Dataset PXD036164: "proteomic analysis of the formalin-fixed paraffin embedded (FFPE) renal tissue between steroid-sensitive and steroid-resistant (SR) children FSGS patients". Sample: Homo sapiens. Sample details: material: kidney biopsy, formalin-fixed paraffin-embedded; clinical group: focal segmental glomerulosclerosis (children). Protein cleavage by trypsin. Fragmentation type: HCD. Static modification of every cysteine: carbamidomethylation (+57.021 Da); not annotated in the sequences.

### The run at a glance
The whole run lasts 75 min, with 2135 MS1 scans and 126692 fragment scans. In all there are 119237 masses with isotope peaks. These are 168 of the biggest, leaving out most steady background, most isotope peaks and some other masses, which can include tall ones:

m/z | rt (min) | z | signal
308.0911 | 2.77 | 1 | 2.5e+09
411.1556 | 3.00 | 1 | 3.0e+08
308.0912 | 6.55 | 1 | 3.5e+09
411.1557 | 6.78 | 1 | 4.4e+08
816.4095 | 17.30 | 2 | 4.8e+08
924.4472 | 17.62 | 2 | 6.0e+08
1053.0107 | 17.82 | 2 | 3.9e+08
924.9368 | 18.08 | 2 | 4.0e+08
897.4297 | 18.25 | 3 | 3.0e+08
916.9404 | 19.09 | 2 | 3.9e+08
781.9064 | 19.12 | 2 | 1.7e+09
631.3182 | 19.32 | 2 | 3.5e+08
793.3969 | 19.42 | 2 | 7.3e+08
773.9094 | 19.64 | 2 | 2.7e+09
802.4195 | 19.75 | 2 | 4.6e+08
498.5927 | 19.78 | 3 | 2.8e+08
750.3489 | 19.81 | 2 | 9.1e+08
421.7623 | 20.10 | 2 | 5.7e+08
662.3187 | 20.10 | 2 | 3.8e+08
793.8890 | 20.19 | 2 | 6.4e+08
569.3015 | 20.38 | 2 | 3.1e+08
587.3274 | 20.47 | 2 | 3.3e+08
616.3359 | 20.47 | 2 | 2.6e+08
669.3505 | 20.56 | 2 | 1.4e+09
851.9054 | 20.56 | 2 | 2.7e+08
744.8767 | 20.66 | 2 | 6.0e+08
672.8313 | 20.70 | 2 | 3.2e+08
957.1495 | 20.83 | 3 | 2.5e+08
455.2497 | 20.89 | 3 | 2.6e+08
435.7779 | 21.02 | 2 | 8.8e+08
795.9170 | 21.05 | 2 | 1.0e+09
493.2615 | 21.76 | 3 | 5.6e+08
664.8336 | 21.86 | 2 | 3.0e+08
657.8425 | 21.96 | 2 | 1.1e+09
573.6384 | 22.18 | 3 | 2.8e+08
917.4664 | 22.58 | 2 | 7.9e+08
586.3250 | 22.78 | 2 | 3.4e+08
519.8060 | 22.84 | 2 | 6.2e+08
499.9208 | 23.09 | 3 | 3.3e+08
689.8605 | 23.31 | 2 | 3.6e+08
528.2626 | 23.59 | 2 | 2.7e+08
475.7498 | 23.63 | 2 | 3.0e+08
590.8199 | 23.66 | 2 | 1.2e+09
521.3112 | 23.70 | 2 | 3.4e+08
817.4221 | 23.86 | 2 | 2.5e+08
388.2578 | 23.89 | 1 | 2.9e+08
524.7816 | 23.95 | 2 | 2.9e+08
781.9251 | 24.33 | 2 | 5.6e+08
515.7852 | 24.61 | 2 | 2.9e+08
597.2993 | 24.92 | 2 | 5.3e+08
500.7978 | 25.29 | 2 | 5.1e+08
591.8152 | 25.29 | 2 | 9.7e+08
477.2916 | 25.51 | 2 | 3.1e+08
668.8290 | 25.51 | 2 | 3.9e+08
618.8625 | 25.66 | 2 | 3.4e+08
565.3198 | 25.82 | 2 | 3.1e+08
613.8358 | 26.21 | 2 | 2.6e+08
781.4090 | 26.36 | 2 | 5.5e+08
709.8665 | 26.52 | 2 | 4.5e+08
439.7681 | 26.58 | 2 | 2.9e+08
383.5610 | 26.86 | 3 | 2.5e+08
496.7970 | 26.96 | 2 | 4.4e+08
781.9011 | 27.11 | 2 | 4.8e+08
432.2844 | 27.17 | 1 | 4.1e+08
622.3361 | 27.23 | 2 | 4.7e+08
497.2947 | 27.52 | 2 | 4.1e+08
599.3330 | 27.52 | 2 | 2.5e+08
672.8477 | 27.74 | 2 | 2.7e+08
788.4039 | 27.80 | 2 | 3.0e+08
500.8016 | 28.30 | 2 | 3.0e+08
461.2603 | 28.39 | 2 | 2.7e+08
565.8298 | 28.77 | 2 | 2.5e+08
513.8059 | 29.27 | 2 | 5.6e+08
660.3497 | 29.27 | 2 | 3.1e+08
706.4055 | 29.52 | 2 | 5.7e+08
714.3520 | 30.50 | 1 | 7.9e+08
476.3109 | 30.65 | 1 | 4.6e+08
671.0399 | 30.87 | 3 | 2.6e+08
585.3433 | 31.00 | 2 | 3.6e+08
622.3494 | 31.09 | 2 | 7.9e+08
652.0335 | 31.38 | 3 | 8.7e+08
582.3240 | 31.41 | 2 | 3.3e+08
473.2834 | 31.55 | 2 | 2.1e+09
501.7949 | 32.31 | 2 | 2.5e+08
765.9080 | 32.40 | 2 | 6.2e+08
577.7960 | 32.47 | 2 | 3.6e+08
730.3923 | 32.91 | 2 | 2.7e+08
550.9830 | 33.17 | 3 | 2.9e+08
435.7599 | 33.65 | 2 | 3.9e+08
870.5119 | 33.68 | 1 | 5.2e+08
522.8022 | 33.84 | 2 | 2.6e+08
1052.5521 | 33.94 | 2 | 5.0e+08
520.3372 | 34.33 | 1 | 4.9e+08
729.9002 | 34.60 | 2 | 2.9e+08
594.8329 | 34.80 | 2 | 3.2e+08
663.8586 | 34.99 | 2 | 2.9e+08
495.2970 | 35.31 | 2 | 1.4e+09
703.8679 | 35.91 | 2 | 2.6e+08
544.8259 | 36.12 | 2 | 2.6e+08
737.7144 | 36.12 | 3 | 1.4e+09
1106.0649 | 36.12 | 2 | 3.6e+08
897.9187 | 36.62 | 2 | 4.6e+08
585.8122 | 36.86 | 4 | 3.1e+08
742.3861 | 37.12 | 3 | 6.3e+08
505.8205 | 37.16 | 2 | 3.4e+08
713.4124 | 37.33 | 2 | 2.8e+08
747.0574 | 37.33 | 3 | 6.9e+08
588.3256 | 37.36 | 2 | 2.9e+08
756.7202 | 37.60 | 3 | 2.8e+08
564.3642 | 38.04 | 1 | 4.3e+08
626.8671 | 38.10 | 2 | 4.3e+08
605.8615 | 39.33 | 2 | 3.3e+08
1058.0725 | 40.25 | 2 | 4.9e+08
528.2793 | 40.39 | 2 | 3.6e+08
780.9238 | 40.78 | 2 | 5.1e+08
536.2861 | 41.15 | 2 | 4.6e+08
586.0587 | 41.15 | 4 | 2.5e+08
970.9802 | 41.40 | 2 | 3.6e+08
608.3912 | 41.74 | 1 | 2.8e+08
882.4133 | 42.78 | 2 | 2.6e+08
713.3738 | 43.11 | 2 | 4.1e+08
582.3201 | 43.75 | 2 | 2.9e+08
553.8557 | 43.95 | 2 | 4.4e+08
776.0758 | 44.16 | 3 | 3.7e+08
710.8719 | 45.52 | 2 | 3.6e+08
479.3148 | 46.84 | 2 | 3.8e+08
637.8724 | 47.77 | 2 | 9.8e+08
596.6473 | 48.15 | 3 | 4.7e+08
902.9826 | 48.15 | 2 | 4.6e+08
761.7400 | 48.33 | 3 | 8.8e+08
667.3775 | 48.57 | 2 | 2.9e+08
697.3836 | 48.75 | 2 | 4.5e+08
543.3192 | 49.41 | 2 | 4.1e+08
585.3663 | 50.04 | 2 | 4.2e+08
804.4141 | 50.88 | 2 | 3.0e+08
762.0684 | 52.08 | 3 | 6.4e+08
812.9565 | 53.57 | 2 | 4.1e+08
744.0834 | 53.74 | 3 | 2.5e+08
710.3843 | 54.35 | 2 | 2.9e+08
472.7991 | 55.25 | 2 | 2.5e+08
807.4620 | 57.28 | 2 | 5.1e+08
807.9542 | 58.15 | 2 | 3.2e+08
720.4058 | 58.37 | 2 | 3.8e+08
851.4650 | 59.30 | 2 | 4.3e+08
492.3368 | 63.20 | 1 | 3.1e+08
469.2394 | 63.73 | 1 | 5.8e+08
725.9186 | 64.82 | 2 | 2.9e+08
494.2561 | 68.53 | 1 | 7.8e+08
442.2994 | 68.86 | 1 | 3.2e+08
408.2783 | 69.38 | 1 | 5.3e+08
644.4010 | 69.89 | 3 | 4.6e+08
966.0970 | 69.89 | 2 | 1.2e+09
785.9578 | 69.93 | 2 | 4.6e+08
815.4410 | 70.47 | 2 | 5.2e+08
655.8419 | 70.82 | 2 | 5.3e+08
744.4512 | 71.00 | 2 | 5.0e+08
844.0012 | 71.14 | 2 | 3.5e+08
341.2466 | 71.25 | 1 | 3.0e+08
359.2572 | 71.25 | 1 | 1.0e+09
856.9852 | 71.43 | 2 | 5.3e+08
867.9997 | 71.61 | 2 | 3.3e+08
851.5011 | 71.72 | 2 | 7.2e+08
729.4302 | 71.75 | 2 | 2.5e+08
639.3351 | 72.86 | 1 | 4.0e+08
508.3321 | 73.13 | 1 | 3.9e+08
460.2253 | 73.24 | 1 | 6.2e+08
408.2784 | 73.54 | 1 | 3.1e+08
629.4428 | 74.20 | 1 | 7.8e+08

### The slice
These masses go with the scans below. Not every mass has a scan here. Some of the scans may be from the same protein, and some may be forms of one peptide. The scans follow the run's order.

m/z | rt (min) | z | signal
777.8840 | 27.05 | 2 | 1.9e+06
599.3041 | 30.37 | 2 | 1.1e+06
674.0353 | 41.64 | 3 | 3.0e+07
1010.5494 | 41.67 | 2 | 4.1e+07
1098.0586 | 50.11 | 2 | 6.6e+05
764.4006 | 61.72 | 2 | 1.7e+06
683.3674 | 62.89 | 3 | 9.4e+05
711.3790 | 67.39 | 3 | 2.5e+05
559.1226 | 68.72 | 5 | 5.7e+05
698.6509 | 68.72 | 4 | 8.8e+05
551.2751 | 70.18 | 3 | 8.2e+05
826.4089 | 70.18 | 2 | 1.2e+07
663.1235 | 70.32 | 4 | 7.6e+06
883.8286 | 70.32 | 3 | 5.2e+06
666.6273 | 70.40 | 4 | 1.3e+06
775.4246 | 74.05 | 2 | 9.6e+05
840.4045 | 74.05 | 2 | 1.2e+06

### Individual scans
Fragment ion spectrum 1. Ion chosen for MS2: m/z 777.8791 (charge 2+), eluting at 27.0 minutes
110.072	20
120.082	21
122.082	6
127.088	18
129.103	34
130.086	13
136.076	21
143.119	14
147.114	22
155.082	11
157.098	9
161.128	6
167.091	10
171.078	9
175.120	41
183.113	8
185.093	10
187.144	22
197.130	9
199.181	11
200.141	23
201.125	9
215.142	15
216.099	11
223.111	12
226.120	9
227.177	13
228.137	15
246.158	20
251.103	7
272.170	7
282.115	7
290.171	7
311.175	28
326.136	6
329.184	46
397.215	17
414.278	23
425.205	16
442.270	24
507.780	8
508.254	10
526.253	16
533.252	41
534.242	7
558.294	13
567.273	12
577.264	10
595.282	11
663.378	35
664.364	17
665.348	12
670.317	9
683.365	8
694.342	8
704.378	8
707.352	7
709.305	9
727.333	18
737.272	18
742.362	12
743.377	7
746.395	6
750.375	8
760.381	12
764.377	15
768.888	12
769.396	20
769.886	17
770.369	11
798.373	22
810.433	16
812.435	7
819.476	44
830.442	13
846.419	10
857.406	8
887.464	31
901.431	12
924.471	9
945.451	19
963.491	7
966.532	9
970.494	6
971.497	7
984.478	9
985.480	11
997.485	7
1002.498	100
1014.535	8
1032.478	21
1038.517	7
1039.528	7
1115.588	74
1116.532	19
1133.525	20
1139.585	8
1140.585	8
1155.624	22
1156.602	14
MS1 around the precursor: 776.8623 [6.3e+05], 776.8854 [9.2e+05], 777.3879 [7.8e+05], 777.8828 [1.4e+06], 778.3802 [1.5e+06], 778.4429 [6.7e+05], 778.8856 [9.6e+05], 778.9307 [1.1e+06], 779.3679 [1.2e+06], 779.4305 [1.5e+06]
Sequence: VGSGDTNNFPYLE(me)K
Posterior probability: 0.40
From: N-acetylneuraminate-9-phosphate synthase (NANS, Q9NR45), if the peptide is right
What each peak is: 120.08 Imm-F | 129.10 a2 | 130.09 y1-NH3 | 136.08 Imm-Y | 147.11 y1 | 157.10 b2 | 226.12 b3-H2O | 290.17 y2 | 663.38 y5 | 810.43 y6 | 924.47 y7 | 1038.52 y8 | 1039.53 y8 13C | 1139.59 y9 | 1140.59 y9 13C

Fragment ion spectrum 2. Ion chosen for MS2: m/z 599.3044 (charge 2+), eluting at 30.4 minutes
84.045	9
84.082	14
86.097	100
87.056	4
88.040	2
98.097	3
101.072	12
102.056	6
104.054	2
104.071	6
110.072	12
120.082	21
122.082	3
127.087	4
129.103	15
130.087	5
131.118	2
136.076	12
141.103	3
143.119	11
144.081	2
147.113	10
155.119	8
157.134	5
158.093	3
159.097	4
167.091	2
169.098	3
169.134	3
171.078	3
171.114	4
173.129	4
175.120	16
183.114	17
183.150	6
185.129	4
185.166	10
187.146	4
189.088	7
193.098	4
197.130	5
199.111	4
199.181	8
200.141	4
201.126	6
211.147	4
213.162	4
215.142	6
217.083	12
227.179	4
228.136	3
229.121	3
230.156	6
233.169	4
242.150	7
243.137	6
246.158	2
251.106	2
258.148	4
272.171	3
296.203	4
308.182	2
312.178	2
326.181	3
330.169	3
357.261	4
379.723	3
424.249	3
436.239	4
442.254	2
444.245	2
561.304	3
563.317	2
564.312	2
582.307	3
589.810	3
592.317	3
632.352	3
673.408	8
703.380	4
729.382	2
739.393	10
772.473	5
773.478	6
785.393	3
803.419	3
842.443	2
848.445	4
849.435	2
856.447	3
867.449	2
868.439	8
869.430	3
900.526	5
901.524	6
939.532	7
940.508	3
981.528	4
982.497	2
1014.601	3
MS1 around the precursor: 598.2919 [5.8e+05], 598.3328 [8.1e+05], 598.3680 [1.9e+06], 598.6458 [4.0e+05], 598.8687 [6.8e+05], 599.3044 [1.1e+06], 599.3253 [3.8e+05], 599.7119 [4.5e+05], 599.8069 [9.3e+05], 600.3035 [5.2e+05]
Sequence: SELEFK(fo)FNR
Posterior probability: 0.60
From: N-acetylneuraminate-9-phosphate synthase (NANS, Q9NR45), if the peptide is right
What each peak is: 84.05 Imm-E-H2O | 86.10 Imm-L/I | 87.06 Imm-N | 102.06 Imm-E | 120.08 Imm-F | 158.09 y1-NH3 | 175.12 y1 | 189.09 a2 | 217.08 b2 | 330.17 b3 | 436.24 y3 | 592.32 y4 | 739.39 y5 | 868.44 y6 | 981.53 y7

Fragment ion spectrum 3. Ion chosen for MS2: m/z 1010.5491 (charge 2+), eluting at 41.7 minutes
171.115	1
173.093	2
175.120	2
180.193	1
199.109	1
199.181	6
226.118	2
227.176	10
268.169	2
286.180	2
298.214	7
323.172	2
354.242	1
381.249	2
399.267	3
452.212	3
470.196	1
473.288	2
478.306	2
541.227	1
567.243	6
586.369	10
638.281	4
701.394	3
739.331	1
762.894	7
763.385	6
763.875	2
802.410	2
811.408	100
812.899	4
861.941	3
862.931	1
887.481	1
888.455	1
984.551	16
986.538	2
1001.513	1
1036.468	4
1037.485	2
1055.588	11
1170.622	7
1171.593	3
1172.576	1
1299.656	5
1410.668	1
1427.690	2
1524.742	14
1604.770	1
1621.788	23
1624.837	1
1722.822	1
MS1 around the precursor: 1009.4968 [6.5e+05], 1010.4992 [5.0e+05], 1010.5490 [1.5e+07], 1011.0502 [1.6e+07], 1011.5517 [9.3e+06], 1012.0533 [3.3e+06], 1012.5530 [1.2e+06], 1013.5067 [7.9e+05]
Sequence: ILATPPQEDAPSVDIANIR
Posterior probability: 0.99
From: Transketolase (TKT, P29401)
What each peak is: 171.12 internal-TP-CO | 173.09 internal-AT | 175.12 y1 | 199.11 internal-TP | 199.18 a2 | 226.12 internal-PQ | 227.18 b2 | 298.21 b3 | 323.17 internal-PPQ | 381.25 b4-H2O | 399.27 b4 | 452.21 internal-PPQE | 473.29 y4 | 478.31 b5-H2O | 541.23 internal-PQEDA | 567.24 internal-PPQED | 586.37 y5 | 638.28 internal-PPQEDA | 701.39 y6 | 762.89 y14(2+) | 802.41 y15-H2O(2+) | 811.41 y15(2+) | 861.94 y16(2+) | 887.48 y8 | 888.46 y17-H2O(2+) | 984.55 y9 | 1055.59 y10 | 1170.62 y11 | 1299.66 y12 | 1410.67 y13-NH3 | 1427.69 y13 | 1524.74 y14 | 1604.77 y15-NH3 | 1621.79 y15

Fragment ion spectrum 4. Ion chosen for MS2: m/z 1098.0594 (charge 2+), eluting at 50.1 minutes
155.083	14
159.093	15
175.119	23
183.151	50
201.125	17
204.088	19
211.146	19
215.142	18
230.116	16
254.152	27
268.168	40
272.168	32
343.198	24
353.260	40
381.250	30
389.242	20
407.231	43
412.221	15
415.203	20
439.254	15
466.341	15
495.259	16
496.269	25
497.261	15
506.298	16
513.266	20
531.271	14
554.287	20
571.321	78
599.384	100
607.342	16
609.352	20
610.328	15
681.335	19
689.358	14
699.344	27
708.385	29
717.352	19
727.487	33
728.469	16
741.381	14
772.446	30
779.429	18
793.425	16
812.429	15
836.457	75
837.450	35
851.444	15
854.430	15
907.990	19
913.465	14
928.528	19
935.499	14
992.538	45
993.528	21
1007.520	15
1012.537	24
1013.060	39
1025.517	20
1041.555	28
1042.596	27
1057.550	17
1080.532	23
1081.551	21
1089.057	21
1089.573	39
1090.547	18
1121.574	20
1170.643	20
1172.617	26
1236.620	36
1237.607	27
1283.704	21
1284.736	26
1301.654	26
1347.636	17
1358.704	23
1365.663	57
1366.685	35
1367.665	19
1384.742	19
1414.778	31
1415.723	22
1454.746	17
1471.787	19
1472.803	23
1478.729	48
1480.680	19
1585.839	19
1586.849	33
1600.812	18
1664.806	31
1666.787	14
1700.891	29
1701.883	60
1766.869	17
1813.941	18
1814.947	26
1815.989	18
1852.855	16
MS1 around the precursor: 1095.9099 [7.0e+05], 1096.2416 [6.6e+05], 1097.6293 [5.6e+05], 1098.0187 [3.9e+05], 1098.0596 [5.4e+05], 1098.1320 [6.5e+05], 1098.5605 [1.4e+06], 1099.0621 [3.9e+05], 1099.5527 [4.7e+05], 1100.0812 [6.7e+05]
Sequence: LSAASTWLEDEGVGATTVM(ox)LK
Posterior probability: 0.99
From: Hypoxia up-regulated protein 1 (HYOU1, Q9Y4L1)
What each peak is: 159.09 Imm-W | 201.13 b2 | 254.15 b3-H2O | 343.20 b4 | 407.23 y3 | 412.22 b5-H2O | 506.30 y4 | 513.27 b6-H2O | 531.27 b6 | 607.34 y5 | 689.36 a7 | 699.34 b7-H2O | 708.39 y6 | 717.35 b7 | 779.43 y7 | 812.43 b8-H2O | 836.46 y8 | 935.50 y9 | 992.54 y10 | 1089.06 precursor-H2O(2+) | 1121.57 y11 | 1172.62 y12-CH4SO | 1236.62 y12 | 1301.65 y13-CH4SO | 1347.64 y13-H2O | 1365.66 y13 | 1478.73 y14 | 1600.81 y15-CH4SO | 1664.81 y15 | 1852.86 y17

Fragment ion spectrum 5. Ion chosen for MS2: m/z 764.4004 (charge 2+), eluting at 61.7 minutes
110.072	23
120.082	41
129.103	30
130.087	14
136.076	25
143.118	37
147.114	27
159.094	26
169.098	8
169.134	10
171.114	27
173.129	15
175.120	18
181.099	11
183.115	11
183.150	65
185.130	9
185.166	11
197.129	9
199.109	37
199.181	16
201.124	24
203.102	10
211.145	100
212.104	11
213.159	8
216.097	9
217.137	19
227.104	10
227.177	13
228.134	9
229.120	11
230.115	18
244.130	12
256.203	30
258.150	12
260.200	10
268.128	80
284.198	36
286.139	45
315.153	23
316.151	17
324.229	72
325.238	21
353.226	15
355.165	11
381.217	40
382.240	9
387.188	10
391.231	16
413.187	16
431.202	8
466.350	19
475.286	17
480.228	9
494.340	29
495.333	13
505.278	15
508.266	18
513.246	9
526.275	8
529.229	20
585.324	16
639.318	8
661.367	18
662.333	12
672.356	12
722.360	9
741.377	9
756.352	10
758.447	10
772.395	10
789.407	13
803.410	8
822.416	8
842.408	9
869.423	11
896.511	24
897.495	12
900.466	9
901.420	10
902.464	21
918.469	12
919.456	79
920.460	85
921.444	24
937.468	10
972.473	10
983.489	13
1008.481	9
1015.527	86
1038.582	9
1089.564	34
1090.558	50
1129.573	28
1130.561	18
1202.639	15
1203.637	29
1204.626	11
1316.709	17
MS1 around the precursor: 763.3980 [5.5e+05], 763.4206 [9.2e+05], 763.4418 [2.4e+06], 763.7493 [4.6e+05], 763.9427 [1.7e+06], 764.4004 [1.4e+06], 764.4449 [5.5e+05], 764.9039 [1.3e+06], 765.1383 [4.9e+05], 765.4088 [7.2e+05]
Sequence: (fo)-GISLNPEQWSQLK
Posterior probability: 0.85
From: Activated RNA polymerase II transcriptional coactivator p15 (SUB1, P53999)
What each peak is: 129.10 y1-H2O | 130.09 y1-NH3 | 147.11 y1 | 159.09 Imm-W | 171.11 a2 | 181.10 b2-H2O | 199.11 b2 | 258.15 a3 | 260.20 y2 | 268.13 b3-H2O | 286.14 b3 | 355.17 internal-PEQ | 381.22 b4-H2O | 475.29 y4 | 508.27 y8(2+) | 661.37 y5 | 772.40 y6-NH3 | 900.47 y7-H2O | 918.47 y7 | 1015.53 y8 | 1129.57 y9

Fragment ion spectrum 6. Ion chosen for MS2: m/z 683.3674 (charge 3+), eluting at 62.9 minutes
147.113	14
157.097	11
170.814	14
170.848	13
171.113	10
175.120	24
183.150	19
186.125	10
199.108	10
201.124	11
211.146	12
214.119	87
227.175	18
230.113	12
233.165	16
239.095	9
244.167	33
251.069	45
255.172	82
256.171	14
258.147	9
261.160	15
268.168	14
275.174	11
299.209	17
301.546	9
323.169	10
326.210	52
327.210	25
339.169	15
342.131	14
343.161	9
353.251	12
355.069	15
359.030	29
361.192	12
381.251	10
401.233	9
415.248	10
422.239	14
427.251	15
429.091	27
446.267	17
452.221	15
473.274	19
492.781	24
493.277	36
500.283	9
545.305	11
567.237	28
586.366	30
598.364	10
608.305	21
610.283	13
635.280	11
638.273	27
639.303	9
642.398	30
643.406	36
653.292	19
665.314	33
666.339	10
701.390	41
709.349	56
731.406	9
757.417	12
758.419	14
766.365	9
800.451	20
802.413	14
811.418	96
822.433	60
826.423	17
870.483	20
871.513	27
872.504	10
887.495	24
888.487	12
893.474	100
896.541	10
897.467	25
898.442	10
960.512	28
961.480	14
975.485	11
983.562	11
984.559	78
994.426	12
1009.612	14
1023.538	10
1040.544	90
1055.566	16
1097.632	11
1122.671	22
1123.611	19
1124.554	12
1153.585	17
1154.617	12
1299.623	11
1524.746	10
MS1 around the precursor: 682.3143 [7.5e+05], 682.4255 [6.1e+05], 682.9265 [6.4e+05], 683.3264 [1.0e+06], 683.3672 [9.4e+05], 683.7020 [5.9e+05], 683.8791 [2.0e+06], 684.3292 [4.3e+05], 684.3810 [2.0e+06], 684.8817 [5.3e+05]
Against scan 3, this peptide measures about 28.00 Da heavier. The peaks in common include scan 3's y1, y5, y6, y8, y9, y10, y14 and y15(2+). Shifted by that mass: that scan's b2 to 255.17, b3 to 326.21.
Sequence: (fo)-ILATPPQEDAPSVDIANIR
Posterior probability: 0.85
From: Transketolase (TKT, P29401)
What each peak is: 175.12 y1 | 227.18 a2 | 255.17 b2 | 323.17 internal-PPQ | 326.21 b3 | 427.25 b4 | 473.27 y4 | 492.78 y9(2+) | 567.24 internal-PPQED | 586.37 y5 | 701.39 y6 | 731.41 b7-H2O | 800.45 y7 | 802.41 y15-H2O(2+) | 811.42 y15(2+) | 870.48 y8-NH3 | 887.50 y8 | 897.47 y17(2+) | 975.49 b9-H2O | 984.56 y9 | 1055.57 y10 | 1153.59 y11-NH3 | 1524.75 y14

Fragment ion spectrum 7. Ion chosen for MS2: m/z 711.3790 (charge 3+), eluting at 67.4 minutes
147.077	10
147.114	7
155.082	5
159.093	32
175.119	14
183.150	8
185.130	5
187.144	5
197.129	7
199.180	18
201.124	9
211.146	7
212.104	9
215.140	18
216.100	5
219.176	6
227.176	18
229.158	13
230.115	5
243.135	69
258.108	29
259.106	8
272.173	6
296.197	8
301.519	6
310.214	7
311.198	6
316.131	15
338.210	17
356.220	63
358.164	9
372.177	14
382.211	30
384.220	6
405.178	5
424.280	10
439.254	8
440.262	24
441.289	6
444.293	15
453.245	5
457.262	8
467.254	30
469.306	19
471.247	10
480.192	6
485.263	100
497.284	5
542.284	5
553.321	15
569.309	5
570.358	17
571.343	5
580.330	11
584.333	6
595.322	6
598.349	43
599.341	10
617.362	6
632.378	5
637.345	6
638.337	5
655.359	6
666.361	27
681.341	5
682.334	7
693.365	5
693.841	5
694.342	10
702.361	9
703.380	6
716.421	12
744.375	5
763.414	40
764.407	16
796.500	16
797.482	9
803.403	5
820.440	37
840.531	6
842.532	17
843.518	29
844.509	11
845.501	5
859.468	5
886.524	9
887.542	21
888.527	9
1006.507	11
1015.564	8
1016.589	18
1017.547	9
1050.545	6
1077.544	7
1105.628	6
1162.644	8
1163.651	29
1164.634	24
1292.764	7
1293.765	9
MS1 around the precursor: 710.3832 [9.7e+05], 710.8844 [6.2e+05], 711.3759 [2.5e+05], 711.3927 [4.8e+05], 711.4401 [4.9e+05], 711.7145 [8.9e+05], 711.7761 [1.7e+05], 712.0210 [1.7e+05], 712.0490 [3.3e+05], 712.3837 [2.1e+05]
Sequence: LLDELLAESAAWGPPEPAPR
Posterior probability: 0.99
From: Cystin-1 (CYS1, Q717R9)
What each peak is: 159.09 Imm-W | 175.12 y1 | 199.18 a2 | 212.10 internal-SAA-H2O | 227.18 b2 | 230.12 internal-SAA | 272.17 y2 | 338.21 internal-ELL-H2O | 356.22 internal-ELL | 358.16 internal-LDE | 382.21 y7(2+) | 440.26 y4 | 471.25 b4 | 569.31 y5 | 584.33 b5 | 666.36 y6 | 763.41 y7 | 803.40 y8-NH3 | 820.44 y8 | 1006.51 y9 | 1077.54 y10

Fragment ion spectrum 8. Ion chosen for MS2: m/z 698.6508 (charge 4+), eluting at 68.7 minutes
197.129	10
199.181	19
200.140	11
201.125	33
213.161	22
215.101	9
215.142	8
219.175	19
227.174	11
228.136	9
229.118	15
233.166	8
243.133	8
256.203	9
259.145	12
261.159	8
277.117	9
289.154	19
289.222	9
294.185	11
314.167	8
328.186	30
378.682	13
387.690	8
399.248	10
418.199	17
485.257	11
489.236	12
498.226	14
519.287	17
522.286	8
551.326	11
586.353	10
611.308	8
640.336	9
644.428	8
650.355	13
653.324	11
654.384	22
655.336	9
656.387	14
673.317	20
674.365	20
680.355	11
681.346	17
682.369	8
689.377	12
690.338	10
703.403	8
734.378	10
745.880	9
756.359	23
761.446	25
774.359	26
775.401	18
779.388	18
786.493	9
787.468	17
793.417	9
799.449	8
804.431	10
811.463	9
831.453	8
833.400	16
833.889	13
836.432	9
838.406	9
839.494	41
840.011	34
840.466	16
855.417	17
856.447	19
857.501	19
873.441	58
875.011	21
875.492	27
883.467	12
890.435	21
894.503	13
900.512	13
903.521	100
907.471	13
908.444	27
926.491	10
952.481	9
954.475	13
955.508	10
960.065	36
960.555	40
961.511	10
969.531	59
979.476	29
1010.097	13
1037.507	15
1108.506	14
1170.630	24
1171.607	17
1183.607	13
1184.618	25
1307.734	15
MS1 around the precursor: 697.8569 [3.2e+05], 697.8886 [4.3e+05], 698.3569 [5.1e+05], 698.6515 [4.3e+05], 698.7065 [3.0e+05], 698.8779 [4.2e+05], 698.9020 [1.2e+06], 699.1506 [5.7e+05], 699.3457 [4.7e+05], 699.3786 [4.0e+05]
Sequence: SKDDQVTVIGAGVTLHEALAAAELLK(me)K
Posterior probability: 0.35
From: Transketolase (TKT, P29401), if the peptide is right
What each peak is: 289.22 y2 | 314.17 internal-EAL | 378.68 b7-H2O(2+) | 387.69 b7(2+) | 485.26 b9-NH3(2+) | 644.43 y5 | 654.38 y12(2+) | 673.32 b6 | 734.38 b15-NH3(2+) | 756.36 b7-H2O | 761.45 y14(2+) | 774.36 b7 | 786.49 y7 | 839.49 y16(2+) | 855.42 b8-H2O | 873.44 b8 | 875.01 y17(2+) | 894.50 y18-H2O(2+) | 903.52 y18(2+) | 960.07 y19(2+) | 1171.61 b12

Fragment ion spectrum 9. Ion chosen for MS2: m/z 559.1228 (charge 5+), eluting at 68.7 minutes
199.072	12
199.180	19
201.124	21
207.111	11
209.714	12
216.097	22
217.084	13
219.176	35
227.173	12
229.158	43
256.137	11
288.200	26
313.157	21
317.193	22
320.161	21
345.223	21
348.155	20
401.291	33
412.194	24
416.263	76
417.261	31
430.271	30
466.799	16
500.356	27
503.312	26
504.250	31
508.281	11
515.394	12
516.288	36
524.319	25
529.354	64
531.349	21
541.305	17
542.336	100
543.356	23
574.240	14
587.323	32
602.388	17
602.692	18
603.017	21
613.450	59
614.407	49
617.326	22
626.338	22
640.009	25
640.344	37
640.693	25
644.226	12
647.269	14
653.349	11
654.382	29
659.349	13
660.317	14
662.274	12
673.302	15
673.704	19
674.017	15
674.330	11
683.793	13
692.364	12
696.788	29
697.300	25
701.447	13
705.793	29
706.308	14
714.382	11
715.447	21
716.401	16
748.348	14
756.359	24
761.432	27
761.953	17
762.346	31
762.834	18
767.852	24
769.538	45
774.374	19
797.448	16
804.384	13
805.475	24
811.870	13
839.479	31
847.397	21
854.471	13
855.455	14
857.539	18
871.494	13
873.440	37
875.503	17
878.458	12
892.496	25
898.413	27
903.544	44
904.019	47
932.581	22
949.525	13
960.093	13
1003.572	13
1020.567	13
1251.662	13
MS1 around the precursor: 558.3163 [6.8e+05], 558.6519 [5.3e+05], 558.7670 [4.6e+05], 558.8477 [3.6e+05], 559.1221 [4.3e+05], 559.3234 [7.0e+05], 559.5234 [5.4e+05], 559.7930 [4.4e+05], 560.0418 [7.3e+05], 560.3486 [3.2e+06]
Sequence: none found

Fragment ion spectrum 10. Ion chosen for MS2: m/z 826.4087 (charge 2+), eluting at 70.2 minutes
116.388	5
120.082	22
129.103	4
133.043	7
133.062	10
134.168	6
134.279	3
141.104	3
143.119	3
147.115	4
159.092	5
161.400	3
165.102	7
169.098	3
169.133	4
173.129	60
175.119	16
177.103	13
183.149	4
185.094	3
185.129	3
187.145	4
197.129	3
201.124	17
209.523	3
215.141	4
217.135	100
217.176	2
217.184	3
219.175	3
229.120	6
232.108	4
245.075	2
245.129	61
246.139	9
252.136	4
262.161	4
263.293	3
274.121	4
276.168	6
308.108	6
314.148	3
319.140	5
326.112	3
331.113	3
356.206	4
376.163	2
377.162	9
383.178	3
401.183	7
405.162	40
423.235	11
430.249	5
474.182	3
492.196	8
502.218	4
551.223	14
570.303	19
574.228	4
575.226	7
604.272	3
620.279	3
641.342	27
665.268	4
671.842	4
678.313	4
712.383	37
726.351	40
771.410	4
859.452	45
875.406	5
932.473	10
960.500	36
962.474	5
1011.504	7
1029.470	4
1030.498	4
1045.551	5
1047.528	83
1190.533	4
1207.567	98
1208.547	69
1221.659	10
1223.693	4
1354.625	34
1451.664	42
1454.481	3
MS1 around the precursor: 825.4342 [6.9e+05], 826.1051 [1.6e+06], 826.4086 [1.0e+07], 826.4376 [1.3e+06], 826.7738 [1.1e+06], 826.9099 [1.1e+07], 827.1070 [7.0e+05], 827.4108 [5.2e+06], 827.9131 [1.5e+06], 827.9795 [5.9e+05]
Sequence: TVPFCSTFAAFFTR
Posterior probability: 0.99
From: Transketolase (TKT, P29401)
What each peak is: 120.08 Imm-F | 133.04 Imm-C(cam) | 169.13 internal-VP-CO | 173.13 a2 | 175.12 y1 | 197.13 internal-VP | 201.12 b2 | 217.14 internal-PF-CO | 245.13 internal-PF | 276.17 y2 | 308.11 internal-FC | 405.16 internal-PFC | 423.24 y3 | 492.20 internal-PFCS | 570.30 y4 | 604.27 y10(2+) | 641.34 y5 | 712.38 y6 | 726.35 y12(2+) | 859.45 y7 | 960.50 y8 | 1030.50 y9-NH3 | 1047.53 y9 | 1190.53 y10-NH3 | 1207.57 y10 | 1354.63 y11 | 1451.66 y12

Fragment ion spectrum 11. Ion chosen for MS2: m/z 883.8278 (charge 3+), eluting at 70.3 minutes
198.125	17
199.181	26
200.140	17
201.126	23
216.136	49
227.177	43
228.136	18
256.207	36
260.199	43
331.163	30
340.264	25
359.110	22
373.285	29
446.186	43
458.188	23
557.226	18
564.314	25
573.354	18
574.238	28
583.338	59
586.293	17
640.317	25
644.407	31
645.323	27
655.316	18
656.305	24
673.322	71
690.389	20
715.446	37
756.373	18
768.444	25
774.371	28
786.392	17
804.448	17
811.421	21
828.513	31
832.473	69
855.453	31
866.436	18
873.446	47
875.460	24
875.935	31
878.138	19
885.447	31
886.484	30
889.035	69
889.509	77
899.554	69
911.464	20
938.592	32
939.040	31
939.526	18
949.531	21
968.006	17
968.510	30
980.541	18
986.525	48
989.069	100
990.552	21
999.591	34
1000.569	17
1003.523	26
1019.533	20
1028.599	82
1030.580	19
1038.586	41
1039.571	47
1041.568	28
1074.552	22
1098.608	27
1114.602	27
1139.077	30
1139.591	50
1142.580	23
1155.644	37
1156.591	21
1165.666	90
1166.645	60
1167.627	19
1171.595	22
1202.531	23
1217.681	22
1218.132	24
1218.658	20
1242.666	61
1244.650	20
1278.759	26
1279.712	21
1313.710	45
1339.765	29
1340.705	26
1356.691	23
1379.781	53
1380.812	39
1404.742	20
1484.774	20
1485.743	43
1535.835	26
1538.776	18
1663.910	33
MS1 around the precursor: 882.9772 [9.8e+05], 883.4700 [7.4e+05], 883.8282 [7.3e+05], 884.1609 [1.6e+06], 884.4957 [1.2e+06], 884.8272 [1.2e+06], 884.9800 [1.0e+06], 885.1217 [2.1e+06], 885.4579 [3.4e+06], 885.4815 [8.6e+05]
Sequence: SKDDQVTVIGAGVTLHEALAAAELLK
Posterior probability: 0.99
From: Transketolase (TKT, P29401)
What each peak is: 198.13 b2-H2O | 199.18 internal-LL-CO | 200.14 internal-QV-CO | 216.14 b2 | 227.18 internal-LL | 228.14 internal-QV | 260.20 y2 | 331.16 b3 | 373.29 y3 | 446.19 b4 | 458.19 internal-DDQV | 557.23 b5-NH3 | 573.35 y5 | 574.24 b5 | 583.34 y11(2+) | 586.29 b12(2+) | 644.41 y6 | 645.32 a6 | 655.32 b6-H2O | 673.32 b6 | 690.39 y13(2+) | 715.45 y7 | 768.44 y15(2+) | 774.37 b7 | 811.42 b16(2+) | 828.51 y8 | 832.47 y17(2+) | 873.45 b8 | 875.94 b17(2+) | 878.14 precursor-NH3(3+) | 899.55 y9 | 911.46 b18(2+) | 968.01 b19(2+) | 968.51 b9-H2O | 980.54 y20-NH3(2+) | 986.53 b9 | 989.07 y20(2+) | 1003.52 b20(2+) | 1028.60 y10 | 1038.59 y21(2+) | 1074.55 b22(2+) | 1139.08 b23(2+) | 1165.67 y11 | 1171.60 b12 | 1217.68 y24(2+) | 1278.76 y12 | 1379.78 y13 | 1484.77 b15 | 1663.91 y17

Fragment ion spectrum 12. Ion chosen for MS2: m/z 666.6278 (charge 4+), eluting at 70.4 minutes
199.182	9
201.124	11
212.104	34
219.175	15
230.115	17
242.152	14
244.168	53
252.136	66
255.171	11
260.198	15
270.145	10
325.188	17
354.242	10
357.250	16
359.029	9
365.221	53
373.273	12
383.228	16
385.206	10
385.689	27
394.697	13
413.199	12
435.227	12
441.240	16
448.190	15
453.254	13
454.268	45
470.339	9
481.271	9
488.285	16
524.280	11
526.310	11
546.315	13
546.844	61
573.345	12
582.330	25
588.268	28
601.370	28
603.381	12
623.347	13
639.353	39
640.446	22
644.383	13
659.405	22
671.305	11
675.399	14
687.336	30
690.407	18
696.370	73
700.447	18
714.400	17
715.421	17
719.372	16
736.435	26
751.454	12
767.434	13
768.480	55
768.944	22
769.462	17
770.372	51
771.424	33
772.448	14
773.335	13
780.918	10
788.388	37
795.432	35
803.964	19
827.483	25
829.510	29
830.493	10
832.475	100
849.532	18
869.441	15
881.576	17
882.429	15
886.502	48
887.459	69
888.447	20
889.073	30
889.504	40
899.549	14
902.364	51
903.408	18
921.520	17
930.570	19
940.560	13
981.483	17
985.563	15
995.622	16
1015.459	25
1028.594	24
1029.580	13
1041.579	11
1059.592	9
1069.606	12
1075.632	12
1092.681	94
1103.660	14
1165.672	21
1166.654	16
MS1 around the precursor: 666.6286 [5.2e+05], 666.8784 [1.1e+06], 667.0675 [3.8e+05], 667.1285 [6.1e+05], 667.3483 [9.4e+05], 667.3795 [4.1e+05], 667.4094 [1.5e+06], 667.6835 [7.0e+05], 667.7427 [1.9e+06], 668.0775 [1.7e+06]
Sequence: SK(me)DDQVTVIGAGVTLHEALAAAELLK
Posterior probability: 0.25
Lower-ranked matches: SKD(me)DQVTVIGAGVTLHEALAAAELLK (prob. 0.05); SKDD(me)QVTVIGAGVTLHEALAAAELLK (prob. 0.05)
From: Transketolase (TKT, P29401), if the peptide is right
What each peak is for the leading candidate: 242.15 internal-IGA | 260.20 y2 | 385.69 b7-H2O(2+) | 394.70 b7(2+) | 435.23 b8-H2O(2+) | 588.27 b5 | 687.34 b6 | 690.41 y13(2+) | 715.42 y7 | 770.37 b7-H2O | 788.39 b7 | 803.96 y16(2+) | 832.48 y17(2+) | 869.44 b8-H2O | 887.46 b8 | 899.55 y9 | 1028.59 y10 | 1165.67 y11

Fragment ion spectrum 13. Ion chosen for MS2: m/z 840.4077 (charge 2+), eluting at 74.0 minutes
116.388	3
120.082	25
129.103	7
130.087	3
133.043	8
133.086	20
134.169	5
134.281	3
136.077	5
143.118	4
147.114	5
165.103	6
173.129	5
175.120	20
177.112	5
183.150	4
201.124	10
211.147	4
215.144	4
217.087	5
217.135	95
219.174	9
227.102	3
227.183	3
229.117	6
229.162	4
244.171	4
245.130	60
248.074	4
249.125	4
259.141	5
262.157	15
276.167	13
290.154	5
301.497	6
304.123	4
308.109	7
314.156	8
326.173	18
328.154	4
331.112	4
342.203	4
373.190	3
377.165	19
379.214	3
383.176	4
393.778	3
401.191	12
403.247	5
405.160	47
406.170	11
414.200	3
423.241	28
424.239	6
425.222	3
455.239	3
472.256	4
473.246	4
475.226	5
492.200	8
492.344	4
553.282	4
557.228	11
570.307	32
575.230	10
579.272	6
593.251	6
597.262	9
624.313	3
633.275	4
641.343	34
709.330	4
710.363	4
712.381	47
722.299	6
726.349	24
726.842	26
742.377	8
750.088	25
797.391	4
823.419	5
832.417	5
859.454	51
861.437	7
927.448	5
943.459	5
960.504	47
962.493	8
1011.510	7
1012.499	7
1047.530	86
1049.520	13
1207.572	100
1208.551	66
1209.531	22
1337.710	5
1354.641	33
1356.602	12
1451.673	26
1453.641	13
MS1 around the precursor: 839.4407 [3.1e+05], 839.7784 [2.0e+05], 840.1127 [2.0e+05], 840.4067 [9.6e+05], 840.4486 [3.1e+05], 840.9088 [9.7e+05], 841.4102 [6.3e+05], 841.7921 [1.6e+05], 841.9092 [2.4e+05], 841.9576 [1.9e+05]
Compared with scan 10, this peptide measures about 28.00 Da heavier. Recurring here: scan 10's y6, y7, y8, y9, y10, y11, y12 and y12(2+). Shifted by that mass: that scan's b2 to 229.12.
Sequence: (fo)-TVPFCSTFAAFFTR
Posterior probability: 0.85
From: Transketolase (TKT, P29401)
What each peak is: 120.08 Imm-F | 133.04 Imm-C(cam) | 175.12 y1 | 201.12 a2 | 217.14 internal-PF-CO | 229.12 b2 | 245.13 internal-PF | 249.13 internal-TF | 259.14 y2-NH3 | 276.17 y2 | 290.15 internal-FAA | 308.11 internal-FC | 326.17 b3 | 405.16 internal-PFC | 423.24 y3 | 455.24 b4-H2O | 473.25 b4 | 553.28 y4-NH3 | 570.31 y4 | 624.31 y5-NH3 | 633.28 b5 | 641.34 y5 | 712.38 y6 | 726.35 y12(2+) | 859.45 y7 | 943.46 y8-NH3 | 960.50 y8 | 1047.53 y9 | 1207.57 y10 | 1354.64 y11 | 1451.67 y12

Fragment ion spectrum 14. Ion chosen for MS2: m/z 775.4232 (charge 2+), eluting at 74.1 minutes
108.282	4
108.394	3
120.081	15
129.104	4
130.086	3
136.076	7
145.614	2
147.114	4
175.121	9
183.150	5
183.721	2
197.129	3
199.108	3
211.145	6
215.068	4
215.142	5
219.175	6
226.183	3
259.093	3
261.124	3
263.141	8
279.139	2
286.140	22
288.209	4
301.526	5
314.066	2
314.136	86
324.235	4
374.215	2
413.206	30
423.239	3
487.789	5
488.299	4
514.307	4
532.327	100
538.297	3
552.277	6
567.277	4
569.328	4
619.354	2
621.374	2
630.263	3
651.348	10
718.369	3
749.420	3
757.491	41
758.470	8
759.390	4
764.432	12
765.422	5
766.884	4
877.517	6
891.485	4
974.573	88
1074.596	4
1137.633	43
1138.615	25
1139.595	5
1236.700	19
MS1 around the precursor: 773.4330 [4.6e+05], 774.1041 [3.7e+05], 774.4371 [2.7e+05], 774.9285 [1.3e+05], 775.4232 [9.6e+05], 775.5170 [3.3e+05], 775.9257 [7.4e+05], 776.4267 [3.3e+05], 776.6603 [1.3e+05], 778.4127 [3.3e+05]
Sequence: (fo)-DAVVYPILVEFTR
Posterior probability: 0.80
From: Hypoxia up-regulated protein 1 (HYOU1, Q9Y4L1), if the peptide is right
What each peak is: 120.08 Imm-F | 136.08 Imm-Y | 175.12 y1 | 183.15 internal-PI-CO | 211.15 internal-PI | 215.07 b2 | 261.12 internal-YP | 263.14 internal-VY | 286.14 a3 | 314.14 b3 | 413.21 b4 | 423.24 y3 | 487.79 y8(2+) | 552.28 y4 | 569.33 y9(2+) | 651.35 y5 | 764.43 y6 | 877.52 y7 | 974.57 y8 | 1137.63 y9 | 1236.70 y10

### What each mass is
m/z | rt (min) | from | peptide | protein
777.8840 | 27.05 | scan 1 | VGSGDTNNFPYLE(me)K (only a guess) | NANS, if the peptide is right
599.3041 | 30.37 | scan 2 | SELEFK(fo)FNR (uncertain) | NANS, if the peptide is right
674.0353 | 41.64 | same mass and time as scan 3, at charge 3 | ILATPPQEDAPSVDIANIR | TKT
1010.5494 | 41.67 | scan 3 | ILATPPQEDAPSVDIANIR | TKT
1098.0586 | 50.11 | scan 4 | LSAASTWLEDEGVGATTVM(ox)LK | HYOU1
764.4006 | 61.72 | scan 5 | (fo)-GISLNPEQWSQLK | SUB1
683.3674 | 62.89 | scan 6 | (fo)-ILATPPQEDAPSVDIANIR | TKT
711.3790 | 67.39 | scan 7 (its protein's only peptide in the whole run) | LLDELLAESAAWGPPEPAPR | CYS1 (rests on one peptide)
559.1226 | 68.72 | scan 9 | not assigned | -
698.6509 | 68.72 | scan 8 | SKDDQVTVIGAGVTLHEALAAAELLK(me)K (only a guess) | TKT, if the peptide is right
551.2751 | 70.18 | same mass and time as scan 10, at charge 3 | TVPFCSTFAAFFTR | TKT
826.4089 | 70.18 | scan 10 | TVPFCSTFAAFFTR | TKT
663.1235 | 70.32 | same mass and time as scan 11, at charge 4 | SKDDQVTVIGAGVTLHEALAAAELLK | TKT
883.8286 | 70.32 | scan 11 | SKDDQVTVIGAGVTLHEALAAAELLK | TKT
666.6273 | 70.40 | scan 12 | SK(me)DDQVTVIGAGVTLHEALAAAELLK (only a guess) | TKT, if the peptide is right
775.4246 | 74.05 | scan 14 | (fo)-DAVVYPILVEFTR (uncertain) | HYOU1, if the peptide is right
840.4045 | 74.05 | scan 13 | (fo)-TVPFCSTFAAFFTR | TKT

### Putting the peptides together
- Scans 3, 6, 10, 11 and 13: 3 peptides of Transketolase (TKT, P29401). These scans cover residues 284-302, 382-395 and 498-523 of its 623 residues. Scans 8 and 12 may belong here too.